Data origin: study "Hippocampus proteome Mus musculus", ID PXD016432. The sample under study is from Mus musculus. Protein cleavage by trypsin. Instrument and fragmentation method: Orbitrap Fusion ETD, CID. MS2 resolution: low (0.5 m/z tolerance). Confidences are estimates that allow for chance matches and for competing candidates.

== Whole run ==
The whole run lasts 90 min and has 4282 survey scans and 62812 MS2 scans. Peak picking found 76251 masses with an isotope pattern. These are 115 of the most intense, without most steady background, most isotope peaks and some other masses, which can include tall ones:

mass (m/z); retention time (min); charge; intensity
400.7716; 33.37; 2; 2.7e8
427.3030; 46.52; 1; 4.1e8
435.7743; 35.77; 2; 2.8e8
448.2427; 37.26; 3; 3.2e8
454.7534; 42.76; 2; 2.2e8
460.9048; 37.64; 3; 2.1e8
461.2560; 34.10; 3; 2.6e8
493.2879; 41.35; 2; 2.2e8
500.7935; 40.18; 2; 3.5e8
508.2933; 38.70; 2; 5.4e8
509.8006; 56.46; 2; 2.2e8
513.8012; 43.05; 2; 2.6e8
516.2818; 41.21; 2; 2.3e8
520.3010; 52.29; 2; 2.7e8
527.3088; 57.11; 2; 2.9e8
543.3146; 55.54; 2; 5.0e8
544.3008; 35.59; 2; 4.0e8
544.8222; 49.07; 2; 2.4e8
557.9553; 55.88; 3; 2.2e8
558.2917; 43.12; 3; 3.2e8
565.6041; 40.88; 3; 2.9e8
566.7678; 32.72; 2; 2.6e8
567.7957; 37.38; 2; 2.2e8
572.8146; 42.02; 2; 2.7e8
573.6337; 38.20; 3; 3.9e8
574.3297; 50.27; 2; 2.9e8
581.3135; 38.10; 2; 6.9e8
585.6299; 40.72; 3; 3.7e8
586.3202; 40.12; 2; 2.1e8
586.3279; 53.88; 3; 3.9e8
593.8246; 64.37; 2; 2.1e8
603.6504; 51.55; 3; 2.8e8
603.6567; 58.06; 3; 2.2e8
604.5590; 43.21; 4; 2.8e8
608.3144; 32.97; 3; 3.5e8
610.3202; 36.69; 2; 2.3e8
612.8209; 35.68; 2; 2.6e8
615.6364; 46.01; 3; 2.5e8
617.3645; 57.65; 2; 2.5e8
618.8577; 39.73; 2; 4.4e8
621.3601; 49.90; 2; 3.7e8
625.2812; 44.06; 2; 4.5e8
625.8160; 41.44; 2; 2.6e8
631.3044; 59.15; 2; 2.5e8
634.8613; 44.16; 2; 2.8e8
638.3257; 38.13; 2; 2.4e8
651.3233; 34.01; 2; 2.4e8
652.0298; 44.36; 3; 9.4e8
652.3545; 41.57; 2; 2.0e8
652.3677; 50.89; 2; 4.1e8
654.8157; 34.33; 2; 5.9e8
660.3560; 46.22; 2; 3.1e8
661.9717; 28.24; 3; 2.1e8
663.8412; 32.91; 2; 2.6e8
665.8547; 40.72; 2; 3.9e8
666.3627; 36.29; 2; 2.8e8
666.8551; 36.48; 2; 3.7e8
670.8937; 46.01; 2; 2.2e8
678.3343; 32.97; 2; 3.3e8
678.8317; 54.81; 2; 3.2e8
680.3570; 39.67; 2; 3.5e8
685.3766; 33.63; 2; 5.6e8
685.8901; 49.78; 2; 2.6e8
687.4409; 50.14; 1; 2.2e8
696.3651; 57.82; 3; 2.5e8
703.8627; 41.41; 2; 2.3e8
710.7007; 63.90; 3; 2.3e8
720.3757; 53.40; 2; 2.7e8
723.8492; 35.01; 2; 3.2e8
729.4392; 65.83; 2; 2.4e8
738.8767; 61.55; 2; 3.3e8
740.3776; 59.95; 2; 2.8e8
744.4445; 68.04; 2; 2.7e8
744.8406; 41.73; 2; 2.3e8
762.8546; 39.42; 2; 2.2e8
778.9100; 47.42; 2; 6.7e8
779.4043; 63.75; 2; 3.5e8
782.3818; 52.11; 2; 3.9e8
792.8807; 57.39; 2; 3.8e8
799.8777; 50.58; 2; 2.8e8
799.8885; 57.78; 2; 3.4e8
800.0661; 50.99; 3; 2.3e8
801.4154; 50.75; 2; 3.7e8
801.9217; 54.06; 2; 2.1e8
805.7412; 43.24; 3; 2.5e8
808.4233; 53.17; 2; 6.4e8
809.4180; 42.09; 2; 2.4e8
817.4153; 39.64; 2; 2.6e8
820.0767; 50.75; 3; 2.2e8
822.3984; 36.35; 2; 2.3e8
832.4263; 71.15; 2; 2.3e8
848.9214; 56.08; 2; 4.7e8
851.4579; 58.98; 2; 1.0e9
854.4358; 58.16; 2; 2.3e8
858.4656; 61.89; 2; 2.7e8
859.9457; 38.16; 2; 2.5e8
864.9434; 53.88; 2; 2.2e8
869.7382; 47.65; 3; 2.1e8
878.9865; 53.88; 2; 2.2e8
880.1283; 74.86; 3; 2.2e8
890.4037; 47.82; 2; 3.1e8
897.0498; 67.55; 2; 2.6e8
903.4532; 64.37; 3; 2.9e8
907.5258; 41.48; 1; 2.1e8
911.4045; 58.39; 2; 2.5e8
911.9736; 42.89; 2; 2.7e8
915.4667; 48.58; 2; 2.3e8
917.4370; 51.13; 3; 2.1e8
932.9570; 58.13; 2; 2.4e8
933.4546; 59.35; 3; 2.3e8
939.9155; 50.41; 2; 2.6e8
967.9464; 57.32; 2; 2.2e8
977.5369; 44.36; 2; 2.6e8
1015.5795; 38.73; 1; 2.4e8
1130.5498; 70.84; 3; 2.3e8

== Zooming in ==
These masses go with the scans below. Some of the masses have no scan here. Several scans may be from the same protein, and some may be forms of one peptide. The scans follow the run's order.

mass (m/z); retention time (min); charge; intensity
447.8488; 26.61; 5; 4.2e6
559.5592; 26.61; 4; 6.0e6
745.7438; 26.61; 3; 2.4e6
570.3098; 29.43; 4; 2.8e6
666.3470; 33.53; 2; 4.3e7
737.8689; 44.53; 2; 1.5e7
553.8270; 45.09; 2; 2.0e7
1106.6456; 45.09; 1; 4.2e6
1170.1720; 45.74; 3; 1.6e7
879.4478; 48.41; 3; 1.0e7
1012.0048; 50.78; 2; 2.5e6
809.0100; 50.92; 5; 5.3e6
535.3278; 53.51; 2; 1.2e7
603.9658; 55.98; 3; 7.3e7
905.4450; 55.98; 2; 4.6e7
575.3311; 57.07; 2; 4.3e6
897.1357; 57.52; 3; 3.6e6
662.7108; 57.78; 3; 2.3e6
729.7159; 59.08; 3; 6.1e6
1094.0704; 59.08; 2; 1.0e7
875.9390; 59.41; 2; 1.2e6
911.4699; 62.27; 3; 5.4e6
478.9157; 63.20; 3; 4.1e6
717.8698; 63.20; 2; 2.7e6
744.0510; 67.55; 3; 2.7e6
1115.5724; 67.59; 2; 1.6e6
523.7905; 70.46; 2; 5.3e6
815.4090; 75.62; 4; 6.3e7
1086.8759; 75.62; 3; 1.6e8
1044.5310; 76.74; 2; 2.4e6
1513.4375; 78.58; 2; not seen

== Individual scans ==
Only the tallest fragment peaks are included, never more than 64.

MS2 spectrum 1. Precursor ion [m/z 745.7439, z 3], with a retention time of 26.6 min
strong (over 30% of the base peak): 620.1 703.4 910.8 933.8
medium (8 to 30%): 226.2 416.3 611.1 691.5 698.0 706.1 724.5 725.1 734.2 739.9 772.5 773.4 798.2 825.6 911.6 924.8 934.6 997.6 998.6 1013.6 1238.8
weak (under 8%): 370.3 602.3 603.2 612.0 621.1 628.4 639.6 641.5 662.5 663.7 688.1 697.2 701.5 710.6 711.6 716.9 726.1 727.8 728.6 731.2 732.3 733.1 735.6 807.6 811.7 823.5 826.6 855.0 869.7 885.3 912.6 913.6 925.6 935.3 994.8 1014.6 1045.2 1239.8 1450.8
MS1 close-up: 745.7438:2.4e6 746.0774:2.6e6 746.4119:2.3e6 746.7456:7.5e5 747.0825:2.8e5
Potential peptides:
1) SGPKPFSAPKPQTSPSPKPATK 99%
Peak assignments: y18(2+) = 933.8 | y12(2+) = 620.1 | b18(2+) = 910.8 | b8 = 772.5 | b10 or y19(2+) = 997.6 | y8 = 825.6 | prec-H2O(3+) = 739.9 | y12 = 1238.8 | y18-H2O(2+) = 924.8 | y4 = 416.3 | y10 = 1013.6 | b14(2+) = 706.1 | y20(3+) = 698.0 | b16(2+) = 798.2 | y12-H2O(2+) = 611.1 | b8 13C = 773.4 | y12 13C = 1239.8 | y8 13C = 826.6 | y17(2+) = 885.3 | b20(2+) = 994.8 | b21(2+) = 1045.2 | y10 13C = 1014.6 | b4 = 370.3 | y6 = 641.5 | y16(2+) = 811.7 | b13(2+) = 662.5 | y8-H2O = 807.6 | b7 = 701.5 | y7 = 728.6

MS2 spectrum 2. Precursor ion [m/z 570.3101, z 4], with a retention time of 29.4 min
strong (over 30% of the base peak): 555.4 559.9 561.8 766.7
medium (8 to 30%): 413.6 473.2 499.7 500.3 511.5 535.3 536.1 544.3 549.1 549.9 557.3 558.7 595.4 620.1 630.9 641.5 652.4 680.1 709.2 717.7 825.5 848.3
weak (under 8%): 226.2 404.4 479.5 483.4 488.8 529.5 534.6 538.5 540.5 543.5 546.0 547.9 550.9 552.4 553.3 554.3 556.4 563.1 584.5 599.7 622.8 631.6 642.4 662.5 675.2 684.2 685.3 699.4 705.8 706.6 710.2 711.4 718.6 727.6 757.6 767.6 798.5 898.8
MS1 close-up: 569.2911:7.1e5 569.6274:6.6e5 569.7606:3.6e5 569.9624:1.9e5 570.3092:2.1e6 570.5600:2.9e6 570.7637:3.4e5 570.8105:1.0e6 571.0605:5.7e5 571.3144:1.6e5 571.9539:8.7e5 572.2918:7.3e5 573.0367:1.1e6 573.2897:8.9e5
Potential peptides: not identified

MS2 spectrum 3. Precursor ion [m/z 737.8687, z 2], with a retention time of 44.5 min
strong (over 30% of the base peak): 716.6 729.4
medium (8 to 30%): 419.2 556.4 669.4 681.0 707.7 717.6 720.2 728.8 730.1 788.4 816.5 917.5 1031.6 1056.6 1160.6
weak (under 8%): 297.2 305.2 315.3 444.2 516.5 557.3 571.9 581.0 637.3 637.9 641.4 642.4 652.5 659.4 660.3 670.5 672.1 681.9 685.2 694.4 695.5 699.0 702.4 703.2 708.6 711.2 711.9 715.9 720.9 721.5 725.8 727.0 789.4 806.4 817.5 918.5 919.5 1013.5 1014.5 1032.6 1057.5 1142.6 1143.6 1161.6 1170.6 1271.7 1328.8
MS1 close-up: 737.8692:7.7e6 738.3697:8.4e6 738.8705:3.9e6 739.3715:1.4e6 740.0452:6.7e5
Potential peptides:
1) [Carbamyl]-ASLENTFIHNTGK 80%
Peak assignments: y5 = 556.4 | y12(2+) = 681.0 | y9 = 1031.6 | y7 = 816.5 | y10 = 1160.6 | prec-H2O(2+) = 728.8 | y6 = 669.4 | y8 = 917.5 | b9 = 1056.6 | b7-H2O = 788.4 | y4 = 419.2 | b6 = 659.4 | y9 13C = 1032.6 | b6-H2O = 641.4 | b10 = 1170.6 | b3-H2O = 297.2 | b4 = 444.2 | y9-NH3 = 1014.5 | b11 = 1271.7 | y10 13C = 1161.6 | y7 13C = 817.5 | y9-H2O = 1013.5 | y10-NH3 = 1143.6 | y8 13C = 918.5 | y9(2+) = 516.5 | b7 = 806.4 | y5 13C = 557.3 | y3 = 305.2 | y10(2+) = 581.0 | b9 13C = 1057.5 | b12 = 1328.8 | b3 = 315.3 | y6 13C = 670.5 | b8 = 919.5 | b6 13C = 660.3

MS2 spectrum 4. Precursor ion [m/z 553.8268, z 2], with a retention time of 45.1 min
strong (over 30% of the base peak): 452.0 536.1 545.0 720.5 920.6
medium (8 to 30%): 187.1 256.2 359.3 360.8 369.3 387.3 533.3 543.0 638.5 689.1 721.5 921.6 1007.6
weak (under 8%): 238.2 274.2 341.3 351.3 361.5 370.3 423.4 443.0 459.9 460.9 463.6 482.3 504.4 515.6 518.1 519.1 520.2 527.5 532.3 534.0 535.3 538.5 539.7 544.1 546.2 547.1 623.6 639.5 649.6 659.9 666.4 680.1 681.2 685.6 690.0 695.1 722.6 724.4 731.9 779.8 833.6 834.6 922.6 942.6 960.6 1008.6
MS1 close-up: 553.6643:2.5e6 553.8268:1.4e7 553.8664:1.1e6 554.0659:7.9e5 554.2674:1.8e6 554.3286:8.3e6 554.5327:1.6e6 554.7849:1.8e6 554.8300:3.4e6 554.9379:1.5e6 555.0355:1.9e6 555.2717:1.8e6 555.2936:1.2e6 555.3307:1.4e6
Potential peptides:
1) VSSLPTVYLK 99%
Peak assignments: y8-H2O(2+) = 452.0 | y6 = 720.5 | y8 = 920.6 | prec-H2O(2+) = 545.0 | b4-H2O = 369.3 | y6 13C = 721.5 | b4 = 387.3 | y8 13C = 921.6 | y6(2+) = 360.8 | y9 = 1007.6 | a4 = 359.3 | b3-H2O = 256.2 | b2 = 187.1 | y7 = 833.6 | y3 = 423.4 | b3 = 274.2 | y9 13C = 1008.6 | b7-H2O = 666.4 | y5 = 623.6 | b4-H2O 13C = 370.3 | y7 13C = 834.6 | b9-H2O = 942.6 | b9 = 960.6

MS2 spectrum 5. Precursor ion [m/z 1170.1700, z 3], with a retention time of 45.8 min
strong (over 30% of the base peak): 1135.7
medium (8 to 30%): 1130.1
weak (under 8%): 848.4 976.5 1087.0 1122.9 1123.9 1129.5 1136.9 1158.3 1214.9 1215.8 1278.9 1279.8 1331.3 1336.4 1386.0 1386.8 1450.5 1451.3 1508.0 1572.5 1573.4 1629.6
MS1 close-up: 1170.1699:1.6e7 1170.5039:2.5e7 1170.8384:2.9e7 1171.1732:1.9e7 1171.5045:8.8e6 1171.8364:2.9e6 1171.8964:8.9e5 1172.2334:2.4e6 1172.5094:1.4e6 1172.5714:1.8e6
Potential peptides:
1) [Carbamidomethyl]-DNLTLWTSDMQGDGEEQNKEALQDVEDENQ 20%
2) DNLTLWTSDM[Carbamidomethyl]QGDGEEQNKEALQDVEDENQ 5%
Same sequence; the site is what is uncertain.
Peak assignments for the first candidate: none

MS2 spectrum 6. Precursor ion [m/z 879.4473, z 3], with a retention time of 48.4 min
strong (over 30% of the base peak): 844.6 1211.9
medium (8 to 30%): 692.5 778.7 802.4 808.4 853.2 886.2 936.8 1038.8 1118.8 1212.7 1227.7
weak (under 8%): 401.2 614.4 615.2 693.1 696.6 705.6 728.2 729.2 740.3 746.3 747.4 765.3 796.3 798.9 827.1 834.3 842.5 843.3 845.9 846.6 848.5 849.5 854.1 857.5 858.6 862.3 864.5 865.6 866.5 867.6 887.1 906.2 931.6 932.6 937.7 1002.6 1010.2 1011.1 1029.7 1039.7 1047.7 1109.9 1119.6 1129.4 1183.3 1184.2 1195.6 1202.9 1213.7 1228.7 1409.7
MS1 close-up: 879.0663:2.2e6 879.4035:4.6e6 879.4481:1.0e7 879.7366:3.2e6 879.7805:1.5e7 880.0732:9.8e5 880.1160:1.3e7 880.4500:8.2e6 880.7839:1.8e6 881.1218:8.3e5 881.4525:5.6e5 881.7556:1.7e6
Potential peptides:
1) TLGEC[Carbamidomethyl]GFTSQTARPQAPATVGLAFR 99%
Peak assignments: b16-H2O(2+) = 844.6 | y23(2+) = 1211.9 | y21(2+) = 1118.8 | y18(2+) = 936.8 | y20(2+) = 1038.8 | y23(3+) = 808.4 | b16(2+) = 853.2 | y17(2+) = 886.2 | y23-H2O(3+) or y23-NH3(3+) = 802.4 | y12 = 1227.7 | y15(2+) = 778.7 | y13(2+) = 692.5 | y19(2+) = 1010.2 | y9 = 931.6 | b13(2+) = 705.6 | y14(2+) = 728.2 | y22(2+) = 1183.3 | y24(3+) = 845.9 | y12(2+) = 614.4 | y12 13C = 1228.7 | y16(2+) = 842.5 | b8-H2O = 848.5 | y9 13C = 932.6 | b7 = 765.3 | b8-H2O 13C = 849.5

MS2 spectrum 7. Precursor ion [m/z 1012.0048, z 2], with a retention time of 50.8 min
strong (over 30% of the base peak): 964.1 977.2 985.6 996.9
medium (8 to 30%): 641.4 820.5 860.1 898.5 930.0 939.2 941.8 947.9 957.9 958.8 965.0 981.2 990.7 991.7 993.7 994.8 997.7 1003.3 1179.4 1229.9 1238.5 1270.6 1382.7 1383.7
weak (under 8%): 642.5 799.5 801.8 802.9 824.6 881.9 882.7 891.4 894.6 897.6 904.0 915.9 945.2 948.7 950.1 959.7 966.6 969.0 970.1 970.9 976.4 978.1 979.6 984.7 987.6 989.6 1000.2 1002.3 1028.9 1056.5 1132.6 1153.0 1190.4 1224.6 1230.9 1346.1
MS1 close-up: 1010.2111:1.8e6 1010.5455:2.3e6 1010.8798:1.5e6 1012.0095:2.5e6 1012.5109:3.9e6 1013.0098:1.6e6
Potential peptides:
1) GRQLADHLGFEFFEASAK 90%
Peak assignments: y12 = 1382.7 | b6 = 641.4 | prec-H2O(2+) = 1003.3 | b17(2+) = 939.2 | y12 13C = 1383.7 | b15(2+) = 860.1 | y10 = 1132.6 | b8 = 891.4 | b6 13C = 642.5 | b11 = 1224.6 | y7 = 799.5

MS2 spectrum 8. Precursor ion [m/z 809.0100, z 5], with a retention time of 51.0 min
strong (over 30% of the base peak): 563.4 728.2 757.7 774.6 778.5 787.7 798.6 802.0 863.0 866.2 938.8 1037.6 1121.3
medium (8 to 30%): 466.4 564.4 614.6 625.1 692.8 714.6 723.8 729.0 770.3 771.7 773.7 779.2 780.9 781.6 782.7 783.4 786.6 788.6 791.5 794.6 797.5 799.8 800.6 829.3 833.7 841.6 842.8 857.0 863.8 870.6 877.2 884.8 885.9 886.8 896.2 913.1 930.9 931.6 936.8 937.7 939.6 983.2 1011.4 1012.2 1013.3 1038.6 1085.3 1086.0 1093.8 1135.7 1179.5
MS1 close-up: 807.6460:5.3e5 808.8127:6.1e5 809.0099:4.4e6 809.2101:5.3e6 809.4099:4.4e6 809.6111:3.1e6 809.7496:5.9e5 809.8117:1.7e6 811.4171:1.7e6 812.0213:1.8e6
Potential peptides:
1) LYKDDQLLDDGKTLGEC[Carbamidomethyl]GFTSQTARPQAPATVGLAFR isolated at M+1 85%
Peak assignments: b25(3+) = 938.8 | y5 = 563.4 | y14(2+) = 728.2 | y15(2+) = 778.5 | b20(3+) = 757.7 | b23(3+) = 863.0 | y18(2+) = 936.8 | b19(2+) = 1085.3 | y9 = 931.6 | b18(2+) = 1011.4 | y5 13C = 564.4 | b20(2+) = 1135.7 | b17(2+) = 983.2

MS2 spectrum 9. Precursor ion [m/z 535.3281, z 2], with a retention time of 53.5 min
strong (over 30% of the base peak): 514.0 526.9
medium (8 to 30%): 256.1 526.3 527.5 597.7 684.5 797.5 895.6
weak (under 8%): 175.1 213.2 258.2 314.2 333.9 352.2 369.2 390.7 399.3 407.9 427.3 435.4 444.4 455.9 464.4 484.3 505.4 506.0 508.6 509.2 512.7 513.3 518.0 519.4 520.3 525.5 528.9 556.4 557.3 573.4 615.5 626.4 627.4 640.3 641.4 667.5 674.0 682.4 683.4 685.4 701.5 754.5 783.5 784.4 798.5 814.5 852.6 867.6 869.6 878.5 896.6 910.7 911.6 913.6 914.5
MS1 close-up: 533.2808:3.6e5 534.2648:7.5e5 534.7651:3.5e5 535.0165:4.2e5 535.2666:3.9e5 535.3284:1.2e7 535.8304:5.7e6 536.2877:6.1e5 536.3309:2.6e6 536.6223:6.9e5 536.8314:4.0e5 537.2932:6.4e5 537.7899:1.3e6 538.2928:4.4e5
Potential peptides:
1) SPALKERIR 98%
Peak assignments: b8 = 895.6 | y5-NH3 = 684.5 | y6-NH3 = 797.5 | b3 = 256.1 | prec-H2O(2+) = 526.3 | y3 = 444.4 | y1 = 175.1 | y4-NH3 = 556.4 | b8 13C = 896.6 | y6(2+) = 407.9 | b4 = 369.2 | y3-NH3 = 427.3 | b6 = 626.4 | y6-NH3 13C = 798.5 | y4 = 573.4 | y5-NH3 13C = 685.4 | y5 = 701.5 | b8-NH3 = 878.5 | y4-NH3 13C = 557.3 | b6 13C = 627.4

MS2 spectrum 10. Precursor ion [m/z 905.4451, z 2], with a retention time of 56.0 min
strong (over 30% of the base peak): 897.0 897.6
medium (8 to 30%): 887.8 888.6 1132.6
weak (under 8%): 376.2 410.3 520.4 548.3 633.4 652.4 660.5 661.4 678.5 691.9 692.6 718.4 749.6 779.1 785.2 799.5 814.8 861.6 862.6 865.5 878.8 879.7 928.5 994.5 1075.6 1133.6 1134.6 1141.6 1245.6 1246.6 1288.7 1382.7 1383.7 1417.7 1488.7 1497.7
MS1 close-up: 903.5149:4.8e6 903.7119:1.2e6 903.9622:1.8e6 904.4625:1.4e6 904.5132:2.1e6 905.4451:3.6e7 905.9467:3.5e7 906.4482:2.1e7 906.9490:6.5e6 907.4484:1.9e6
Compared with scan 7, the neutral mass is about 213.12 Da lighter. Recurring here: scan 7's y7, y10 and y12. Shifted by that mass: scan 7's b8 to 678.5 (b6 here).
Potential peptides:
1) QLADHLGFEFFEASAK 99%
Peak assignments: y10 = 1132.6 | y10 13C = 1133.6 | y12 = 1382.7 | y11 = 1245.6 | b6-NH3 = 661.4 | b5-NH3 = 548.3 | y12 13C = 1383.7 | y7 = 799.5 | y12(2+) = 691.9 | b6 = 678.5 | y14(2+) = 785.2 | y8 = 928.5 | b4-H2O = 410.3 | y11 13C = 1246.6 | y9 = 1075.6 | b12-NH3 = 1417.7 | b9-NH3 = 994.5 | b8-NH3 = 865.5 | b7-NH3 = 718.4 | b13-NH3 = 1488.7 | b10-NH3 = 1141.6 | b11-NH3 = 1288.7 | y6 = 652.4 | b6-H2O = 660.5

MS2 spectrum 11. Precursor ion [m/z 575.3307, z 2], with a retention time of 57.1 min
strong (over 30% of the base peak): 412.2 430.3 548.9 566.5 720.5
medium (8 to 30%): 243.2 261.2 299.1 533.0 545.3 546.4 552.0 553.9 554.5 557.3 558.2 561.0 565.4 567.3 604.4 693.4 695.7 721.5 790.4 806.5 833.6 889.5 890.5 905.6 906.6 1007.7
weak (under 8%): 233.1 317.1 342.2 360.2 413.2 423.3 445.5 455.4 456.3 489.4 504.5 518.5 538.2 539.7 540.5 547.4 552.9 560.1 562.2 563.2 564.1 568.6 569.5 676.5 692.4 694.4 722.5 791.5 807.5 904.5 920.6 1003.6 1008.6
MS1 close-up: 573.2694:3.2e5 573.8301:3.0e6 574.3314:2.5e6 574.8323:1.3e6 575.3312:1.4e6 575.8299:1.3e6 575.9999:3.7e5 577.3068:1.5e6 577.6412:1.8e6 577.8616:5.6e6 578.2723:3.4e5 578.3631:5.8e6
Relative to scan 4, the neutral mass is about 43.01 Da heavier. The peaks in common include scan 4's y3, y6, y7, y8 and y9. Moved by the same mass: that scan's b3 to 317.1, b4 to 430.3, b9 to 1003.6.
Potential peptides:
1) [Carbamyl]-VSSLPTVYLK 90%
Peak assignments: y6 = 720.5 | b4-H2O = 412.2 | prec-H2O(2+) = 566.5 | b4 = 430.3 | y6 13C = 721.5 | y9 = 1007.7 | y7 = 833.6 | y2-NH3 = 243.2 | b3-H2O = 299.1 | y9 13C = 1008.6 | b9 = 1003.6 | y8 = 920.6 | y3 = 423.3 | b3 = 317.1 | b4-H2O 13C = 413.2

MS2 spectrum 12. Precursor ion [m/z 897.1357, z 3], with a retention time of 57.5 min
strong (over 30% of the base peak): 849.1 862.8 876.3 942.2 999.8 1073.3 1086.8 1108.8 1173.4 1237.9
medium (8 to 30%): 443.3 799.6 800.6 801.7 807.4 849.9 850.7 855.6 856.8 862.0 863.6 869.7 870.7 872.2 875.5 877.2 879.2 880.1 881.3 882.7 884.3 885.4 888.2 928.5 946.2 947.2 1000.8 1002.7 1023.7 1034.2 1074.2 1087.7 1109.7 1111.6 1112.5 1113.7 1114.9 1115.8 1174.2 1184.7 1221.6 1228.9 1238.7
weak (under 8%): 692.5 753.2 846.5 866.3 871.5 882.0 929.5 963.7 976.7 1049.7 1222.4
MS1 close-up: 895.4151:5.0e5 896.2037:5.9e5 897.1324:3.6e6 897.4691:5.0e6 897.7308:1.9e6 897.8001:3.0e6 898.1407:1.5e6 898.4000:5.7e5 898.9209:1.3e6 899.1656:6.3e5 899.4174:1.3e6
Potential peptides:
1) SKEEAFDAIC[Carbamidomethyl]QLIAGKEPANIGVTK 99%
Peak assignments: y23(2+) = 1237.9 | y20(2+) = 1073.3 | y21(2+) = 1108.8 | y19(2+) = 999.8 | y22(2+) = 1173.4 | b20(2+) = 1086.8 | y18(2+) = 942.2 | y8 = 799.6 | y11 = 1113.7 | y12 = 1184.7 | b17(2+) = 946.2 | y9 = 928.5 | b7 = 807.4 | b23(2+) = 1221.6 | y8 13C = 800.6 | y9 13C = 929.5 | a9 = 963.7 | b6 = 692.5

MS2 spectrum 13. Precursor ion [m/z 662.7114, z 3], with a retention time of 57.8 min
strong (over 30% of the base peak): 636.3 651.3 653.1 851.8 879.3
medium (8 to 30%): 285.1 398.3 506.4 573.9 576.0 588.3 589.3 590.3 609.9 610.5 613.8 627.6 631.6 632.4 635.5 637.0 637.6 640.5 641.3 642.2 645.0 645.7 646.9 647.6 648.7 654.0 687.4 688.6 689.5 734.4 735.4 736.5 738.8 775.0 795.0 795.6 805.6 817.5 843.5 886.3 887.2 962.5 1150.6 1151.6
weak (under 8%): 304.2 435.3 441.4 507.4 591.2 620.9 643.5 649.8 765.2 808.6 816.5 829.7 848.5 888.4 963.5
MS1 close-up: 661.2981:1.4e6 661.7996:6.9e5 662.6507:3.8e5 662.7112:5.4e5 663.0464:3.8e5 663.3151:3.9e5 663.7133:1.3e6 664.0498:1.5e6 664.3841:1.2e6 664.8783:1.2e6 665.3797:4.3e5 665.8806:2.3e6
Potential peptides:
1) FHLLVANRDFIDSVLVK 90%
Peak assignments: y15(2+) = 851.8 | y11(2+) = 653.1 | y14(2+) = 795.0 | y6-H2O = 642.2 | y13(2+) = 738.8 | b2 = 285.1 | b7(2+) or b3 = 398.3 | b13(2+) = 765.2

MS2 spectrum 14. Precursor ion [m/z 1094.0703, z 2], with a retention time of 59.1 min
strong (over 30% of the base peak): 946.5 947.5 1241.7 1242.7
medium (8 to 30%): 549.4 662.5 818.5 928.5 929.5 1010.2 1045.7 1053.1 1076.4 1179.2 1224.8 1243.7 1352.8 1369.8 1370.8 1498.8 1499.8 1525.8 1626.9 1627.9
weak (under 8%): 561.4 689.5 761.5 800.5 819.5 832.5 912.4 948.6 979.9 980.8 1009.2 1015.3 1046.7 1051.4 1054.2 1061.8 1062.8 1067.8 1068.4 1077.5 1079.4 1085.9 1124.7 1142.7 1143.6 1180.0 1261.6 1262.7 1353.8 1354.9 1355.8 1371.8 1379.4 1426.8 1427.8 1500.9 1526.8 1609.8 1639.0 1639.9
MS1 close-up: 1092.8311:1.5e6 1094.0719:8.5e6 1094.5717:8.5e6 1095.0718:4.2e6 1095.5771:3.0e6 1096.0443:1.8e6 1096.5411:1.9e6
Potential peptides:
1) ASAFALQEQPVVNAVIDDATK 99%
Peak assignments: y12 = 1241.7 | y12 13C = 1242.7 | y9 or b9 = 946.5 | y13 = 1369.8 | y14 = 1498.8 | y13 13C = 1370.8 | y14 13C = 1499.8 | y15 13C = 1627.9 | y10 = 1045.7 | y6 = 662.5 | b9-NH3 = 929.5 | b8 = 818.5 | y15 = 1626.9 | b15 = 1525.8 | b9-H2O or y9-H2O = 928.5 | y5 = 549.4 | y13-NH3 = 1352.8 | b12-NH3 or y12-NH3 = 1224.8 | y10 13C = 1046.7 | b16 = 1639.0 | b11 = 1142.7 | y8 = 832.5 | b15 13C = 1526.8 | y13-NH3 13C = 1353.8 | b6 = 561.4 | b13 = 1355.8 | b16 13C = 1639.9 | y15-NH3 = 1609.8 | b8-H2O = 800.5 | b7 = 689.5 | y7 = 761.5 | b14 = 1426.8 | y19(2+) = 1015.3 | b11 13C = 1143.6 | b11-H2O = 1124.7

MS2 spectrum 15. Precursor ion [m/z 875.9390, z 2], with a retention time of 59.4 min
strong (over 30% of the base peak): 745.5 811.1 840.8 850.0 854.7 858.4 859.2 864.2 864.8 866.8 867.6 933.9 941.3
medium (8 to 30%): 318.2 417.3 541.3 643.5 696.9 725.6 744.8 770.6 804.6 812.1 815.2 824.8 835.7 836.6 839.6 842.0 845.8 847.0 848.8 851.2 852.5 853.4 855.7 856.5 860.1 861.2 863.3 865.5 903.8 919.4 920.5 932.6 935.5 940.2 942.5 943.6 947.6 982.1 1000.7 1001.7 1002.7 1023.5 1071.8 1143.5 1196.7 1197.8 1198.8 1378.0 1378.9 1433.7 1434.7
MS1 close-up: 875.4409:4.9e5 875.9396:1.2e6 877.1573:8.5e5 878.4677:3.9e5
Potential peptides: unknown

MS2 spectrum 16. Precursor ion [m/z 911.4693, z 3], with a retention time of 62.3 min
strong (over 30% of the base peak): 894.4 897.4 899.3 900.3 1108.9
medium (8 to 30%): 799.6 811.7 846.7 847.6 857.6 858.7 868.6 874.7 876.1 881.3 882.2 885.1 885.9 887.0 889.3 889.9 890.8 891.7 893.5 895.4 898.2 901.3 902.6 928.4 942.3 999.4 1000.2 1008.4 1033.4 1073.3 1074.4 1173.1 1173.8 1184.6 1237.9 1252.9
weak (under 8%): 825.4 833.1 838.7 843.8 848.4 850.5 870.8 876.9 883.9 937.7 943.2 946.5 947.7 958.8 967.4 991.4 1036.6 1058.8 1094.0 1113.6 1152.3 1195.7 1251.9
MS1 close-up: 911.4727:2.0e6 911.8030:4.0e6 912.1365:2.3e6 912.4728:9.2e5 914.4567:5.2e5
Potential peptides:
1) [Carbamyl]-SKEEAFDAIC[Carbamidomethyl]QLIAGKEPANIGVTK 40%
Peak assignments: y21(2+) or b20(2+) = 1108.9 | y20(2+) = 1073.3 | y23(2+) = 1237.9 | y18(2+) = 942.3 | y9 = 928.4 | y22(2+) = 1173.1 | y12 = 1184.6 | y8 = 799.6 | y11 = 1113.6

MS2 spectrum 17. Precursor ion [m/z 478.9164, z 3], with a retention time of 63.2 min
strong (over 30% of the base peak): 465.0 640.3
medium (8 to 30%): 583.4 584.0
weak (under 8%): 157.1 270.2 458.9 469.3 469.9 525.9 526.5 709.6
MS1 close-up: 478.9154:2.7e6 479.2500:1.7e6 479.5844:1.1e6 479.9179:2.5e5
Potential peptides:
1) [Carbamyl]-ILDIAC[Carbamidomethyl]WVHHK 35%
Peak assignments: y9(2+) = 583.4 | b1 = 157.1 | y7(2+) = 469.3 | y8(2+) = 525.9 | b2 = 270.2

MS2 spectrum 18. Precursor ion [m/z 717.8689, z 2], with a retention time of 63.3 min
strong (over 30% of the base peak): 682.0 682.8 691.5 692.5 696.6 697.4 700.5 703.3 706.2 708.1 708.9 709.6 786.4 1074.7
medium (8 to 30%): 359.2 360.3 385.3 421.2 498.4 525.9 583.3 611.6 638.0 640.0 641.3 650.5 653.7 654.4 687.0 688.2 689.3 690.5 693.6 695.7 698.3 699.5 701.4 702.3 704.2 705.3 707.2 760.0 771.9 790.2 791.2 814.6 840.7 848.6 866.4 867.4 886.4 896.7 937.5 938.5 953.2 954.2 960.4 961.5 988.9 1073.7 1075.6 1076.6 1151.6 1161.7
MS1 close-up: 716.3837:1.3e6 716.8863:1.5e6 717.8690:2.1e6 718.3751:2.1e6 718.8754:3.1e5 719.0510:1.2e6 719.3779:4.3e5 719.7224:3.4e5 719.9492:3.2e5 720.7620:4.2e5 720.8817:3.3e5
Potential peptides:
1) [Carbamyl]-ILDIAC[Carbamidomethyl]WVHHK 85%
Peak assignments: prec-H2O(2+) = 708.9 | y5 = 706.2 | y7 = 937.5 | y10(2+) = 640.0 | y6 = 866.4 | y5 13C = 707.2 | b9 = 1151.6 | y7 13C = 938.5 | b3 = 385.3 | y8(2+) = 525.9 | y3 = 421.2 | b4 = 498.4 | y6 13C = 867.4 | y9(2+) = 583.3

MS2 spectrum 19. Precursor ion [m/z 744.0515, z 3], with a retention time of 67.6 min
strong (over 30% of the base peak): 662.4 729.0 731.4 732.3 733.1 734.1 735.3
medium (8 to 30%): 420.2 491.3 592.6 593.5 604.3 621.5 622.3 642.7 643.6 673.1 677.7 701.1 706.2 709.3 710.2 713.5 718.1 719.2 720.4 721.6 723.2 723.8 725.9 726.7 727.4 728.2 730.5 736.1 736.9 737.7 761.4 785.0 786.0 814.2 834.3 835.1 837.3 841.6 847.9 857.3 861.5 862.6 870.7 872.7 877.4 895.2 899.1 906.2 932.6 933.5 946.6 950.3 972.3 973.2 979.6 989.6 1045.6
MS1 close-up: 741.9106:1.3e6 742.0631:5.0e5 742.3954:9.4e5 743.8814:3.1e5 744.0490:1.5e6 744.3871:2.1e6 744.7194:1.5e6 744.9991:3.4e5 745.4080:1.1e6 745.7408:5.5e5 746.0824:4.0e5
Relative to scan 14, this peptide measures about 43.01 Da heavier. The peaks in common include scan 14's y6, y7 and y10. Shifted by that mass: scan 14's b6 to 604.3, b7 to 732.3, b8 to 861.5.
Potential peptides:
1) [Carbamyl]-ASAFALQEQPVVNAVIDDATK 85%
Peak assignments: b7 = 732.3 | b14(2+) = 735.3 | y6 = 662.4 | y12(2+) = 621.5 | y15(2+) = 814.2 | y16(2+) = 870.7 | b15(2+) = 785.0 | b8 = 861.5 | y7 = 761.4 | b11(2+) = 593.5 | b6 = 604.3 | y17(2+) = 906.2 | y18(2+) = 979.6 | y10 = 1045.6 | y9 = 946.6 | b5 = 491.3 | b16(2+) = 841.6 | b8 13C = 862.6 | b17(2+) = 899.1 | b4 = 420.2

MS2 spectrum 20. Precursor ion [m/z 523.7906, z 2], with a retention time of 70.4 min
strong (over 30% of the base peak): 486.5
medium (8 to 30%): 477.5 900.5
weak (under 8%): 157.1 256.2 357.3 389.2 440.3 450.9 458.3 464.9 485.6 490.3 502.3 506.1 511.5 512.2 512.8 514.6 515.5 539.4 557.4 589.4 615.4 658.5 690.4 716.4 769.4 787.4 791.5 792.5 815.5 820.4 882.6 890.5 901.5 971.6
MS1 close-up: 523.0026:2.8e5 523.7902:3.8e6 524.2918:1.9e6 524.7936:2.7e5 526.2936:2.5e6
Potential peptides:
1) [Carbamyl]-LVTTVTEIAG 85%
Peak assignments: b8 = 900.5 | y8 = 791.5 | b2 = 256.2 | b8 13C = 901.5 | b3 = 357.3 | y5 = 490.3 | y7 = 690.4 | b5 = 557.4 | y6 = 589.4 | y9 = 890.5 | b6 = 658.5 | b5-H2O = 539.4 | b7-H2O = 769.4 | b4 = 458.3 | y4 = 389.2 | b4-H2O = 440.3 | y8 13C = 792.5 | b8-H2O = 882.6 | b9 = 971.6

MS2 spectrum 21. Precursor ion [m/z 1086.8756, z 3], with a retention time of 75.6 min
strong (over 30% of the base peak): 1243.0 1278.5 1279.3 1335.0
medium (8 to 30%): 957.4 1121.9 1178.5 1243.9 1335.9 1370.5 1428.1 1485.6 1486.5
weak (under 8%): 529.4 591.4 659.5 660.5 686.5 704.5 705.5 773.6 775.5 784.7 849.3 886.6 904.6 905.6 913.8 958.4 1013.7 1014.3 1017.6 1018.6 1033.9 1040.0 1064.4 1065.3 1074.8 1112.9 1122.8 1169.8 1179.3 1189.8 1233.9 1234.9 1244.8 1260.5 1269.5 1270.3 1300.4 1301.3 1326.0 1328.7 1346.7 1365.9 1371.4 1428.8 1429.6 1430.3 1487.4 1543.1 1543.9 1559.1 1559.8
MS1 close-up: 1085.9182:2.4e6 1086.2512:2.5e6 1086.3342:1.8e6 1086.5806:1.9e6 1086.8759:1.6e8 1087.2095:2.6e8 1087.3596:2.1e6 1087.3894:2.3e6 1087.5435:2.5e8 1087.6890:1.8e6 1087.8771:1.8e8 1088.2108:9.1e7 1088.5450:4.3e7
Potential peptides:
1) AAFDDAIAELDTLSEESYKDSTLIMQLLR 99%
Peak assignments: y22(2+) = 1278.5 | y21(2+) = 1243.0 | y23(2+) = 1335.0 | y20(2+) = 1178.5 | y19(2+) = 1121.9 | y16(2+) = 957.4 | b27(2+) = 1486.5 | y24(2+) = 1370.5 | y26(2+) = 1485.6 | y25(2+) = 1428.1 | y18(2+) = 1064.4 | b7 = 704.5 | b28(2+) = 1543.1 | y5 = 660.5 | b24(2+) = 1300.4 | y27(2+) = 1559.1 | b10 = 1017.6 | b9 = 904.6 | y6 = 773.6 | b6 = 591.4 | b8 = 775.5 | y15(2+) = 913.8 | y11(2+) = 659.5 | y13(2+) = 784.7 | b7 13C = 705.5 | b10 13C = 1018.6 | b9 13C = 905.6

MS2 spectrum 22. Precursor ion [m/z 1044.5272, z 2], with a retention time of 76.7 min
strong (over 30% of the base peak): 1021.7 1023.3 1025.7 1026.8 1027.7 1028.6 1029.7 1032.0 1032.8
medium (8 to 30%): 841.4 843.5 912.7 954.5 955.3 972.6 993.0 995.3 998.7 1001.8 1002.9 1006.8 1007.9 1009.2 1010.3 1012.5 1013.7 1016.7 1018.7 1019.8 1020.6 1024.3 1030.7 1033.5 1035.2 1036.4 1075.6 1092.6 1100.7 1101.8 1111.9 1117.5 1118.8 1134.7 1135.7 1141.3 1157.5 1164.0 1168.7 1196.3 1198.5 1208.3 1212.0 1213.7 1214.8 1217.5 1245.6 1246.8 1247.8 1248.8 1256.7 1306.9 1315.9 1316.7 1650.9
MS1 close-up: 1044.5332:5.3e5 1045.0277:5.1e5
Potential peptides:
1) [Carbamyl]-ELLIFLAQYLC[Carbamidomethyl]NEYQK 40%
Peak assignments: b9 = 1134.7 | b10 = 1247.8 | y6 = 841.4 | b10 13C = 1248.8 | y8 = 1117.5 | b9 13C = 1135.7 | b13 = 1650.9 | y10 = 1316.7 | b7 = 843.5 | y9 = 1245.6 | y7 = 954.5

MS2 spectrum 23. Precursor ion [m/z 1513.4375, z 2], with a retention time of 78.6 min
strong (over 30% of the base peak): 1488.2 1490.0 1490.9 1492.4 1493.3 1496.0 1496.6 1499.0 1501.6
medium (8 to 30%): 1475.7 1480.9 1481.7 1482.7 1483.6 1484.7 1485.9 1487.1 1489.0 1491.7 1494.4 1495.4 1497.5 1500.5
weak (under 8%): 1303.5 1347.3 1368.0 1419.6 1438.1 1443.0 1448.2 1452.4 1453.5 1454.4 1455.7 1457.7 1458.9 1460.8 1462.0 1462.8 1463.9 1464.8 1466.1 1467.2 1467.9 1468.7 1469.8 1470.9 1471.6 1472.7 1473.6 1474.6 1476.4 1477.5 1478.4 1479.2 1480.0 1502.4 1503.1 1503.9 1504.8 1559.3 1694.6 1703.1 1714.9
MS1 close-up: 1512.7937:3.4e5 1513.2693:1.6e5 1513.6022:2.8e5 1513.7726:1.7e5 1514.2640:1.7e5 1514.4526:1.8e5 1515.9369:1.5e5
Potential peptides: no peptide assigned

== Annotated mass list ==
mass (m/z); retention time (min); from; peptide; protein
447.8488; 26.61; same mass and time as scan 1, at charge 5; SGPKPFSAPKPQTSPSPKPATK; Cap1
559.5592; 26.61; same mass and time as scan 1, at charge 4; SGPKPFSAPKPQTSPSPKPATK; Cap1
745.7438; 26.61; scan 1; SGPKPFSAPKPQTSPSPKPATK; Cap1
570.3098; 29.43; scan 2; not assigned; -
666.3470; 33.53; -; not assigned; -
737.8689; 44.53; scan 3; [Carbamyl]-ASLENTFIHNTGK (uncertain); Ptprz1, if the peptide is right
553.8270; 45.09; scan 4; VSSLPTVYLK; Ctsd
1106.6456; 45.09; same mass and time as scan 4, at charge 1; VSSLPTVYLK; Ctsd
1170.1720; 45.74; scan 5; [Carbamidomethyl]-DNLTLWTSDMQGDGEEQNKEALQDVEDENQ (only a guess); Ywhae, if the peptide is right
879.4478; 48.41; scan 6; TLGEC[Carbamidomethyl]GFTSQTARPQAPATVGLAFR; Elob
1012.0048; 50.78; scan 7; GRQLADHLGFEFFEASAK; Rab3a
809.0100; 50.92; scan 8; LYKDDQLLDDGKTLGEC[Carbamidomethyl]GFTSQTARPQAPATVGLAFR isolated at M+1; Elob
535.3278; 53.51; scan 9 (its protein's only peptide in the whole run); SPALKERIR; Ankle2 (rests on one peptide)
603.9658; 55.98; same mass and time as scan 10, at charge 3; QLADHLGFEFFEASAK; Rab3a
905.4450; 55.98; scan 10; QLADHLGFEFFEASAK; Rab3a
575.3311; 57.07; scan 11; [Carbamyl]-VSSLPTVYLK; Ctsd
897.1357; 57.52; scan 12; SKEEAFDAIC[Carbamidomethyl]QLIAGKEPANIGVTK; Tppp3
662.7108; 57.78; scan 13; FHLLVANRDFIDSVLVK; Tom1l2
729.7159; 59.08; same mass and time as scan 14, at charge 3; ASAFALQEQPVVNAVIDDATK; Dlst
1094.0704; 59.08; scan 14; ASAFALQEQPVVNAVIDDATK; Dlst
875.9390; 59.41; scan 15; not assigned; -
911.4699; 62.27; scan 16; [Carbamyl]-SKEEAFDAIC[Carbamidomethyl]QLIAGKEPANIGVTK (only a guess); Tppp3, if the peptide is right
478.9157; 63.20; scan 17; [Carbamyl]-ILDIAC[Carbamidomethyl]WVHHK (only a guess); Ctsd, if the peptide is right
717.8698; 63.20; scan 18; [Carbamyl]-ILDIAC[Carbamidomethyl]WVHHK; Ctsd
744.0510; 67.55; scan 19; [Carbamyl]-ASAFALQEQPVVNAVIDDATK; Dlst
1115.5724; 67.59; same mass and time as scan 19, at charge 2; [Carbamyl]-ASAFALQEQPVVNAVIDDATK; Dlst
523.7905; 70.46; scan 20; [Carbamyl]-LVTTVTEIAG; Cap1
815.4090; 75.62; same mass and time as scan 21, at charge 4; AAFDDAIAELDTLSEESYKDSTLIMQLLR; Ywhae
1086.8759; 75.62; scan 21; AAFDDAIAELDTLSEESYKDSTLIMQLLR; Ywhae
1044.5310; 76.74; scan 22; [Carbamyl]-ELLIFLAQYLC[Carbamidomethyl]NEYQK (only a guess); Cpe, if the peptide is right
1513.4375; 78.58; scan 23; not assigned; -

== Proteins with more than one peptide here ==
- Scans 1 and 20: 2 peptides of Adenylyl cyclase-associated protein 1 (Cap1, P40124). These scans cover residues 294-315 and 465-474 of its 474 residues.
- Scans 4, 11 and 18: 2 peptides of Cathepsin D (Ctsd, P18242). These scans cover residues 112-122 and 330-339 of its 410 residues. Scan 17 may belong here too.
- Scans 6 and 8: 2 peptides of Elongin-B (Elob, P62869). These scans cover residues 44-80 of its 118 residues.
- Scans 7 and 10: 2 peptides of Ras-related protein Rab-3A (Rab3a, P63011). These scans cover residues 150-167 of its 220 residues.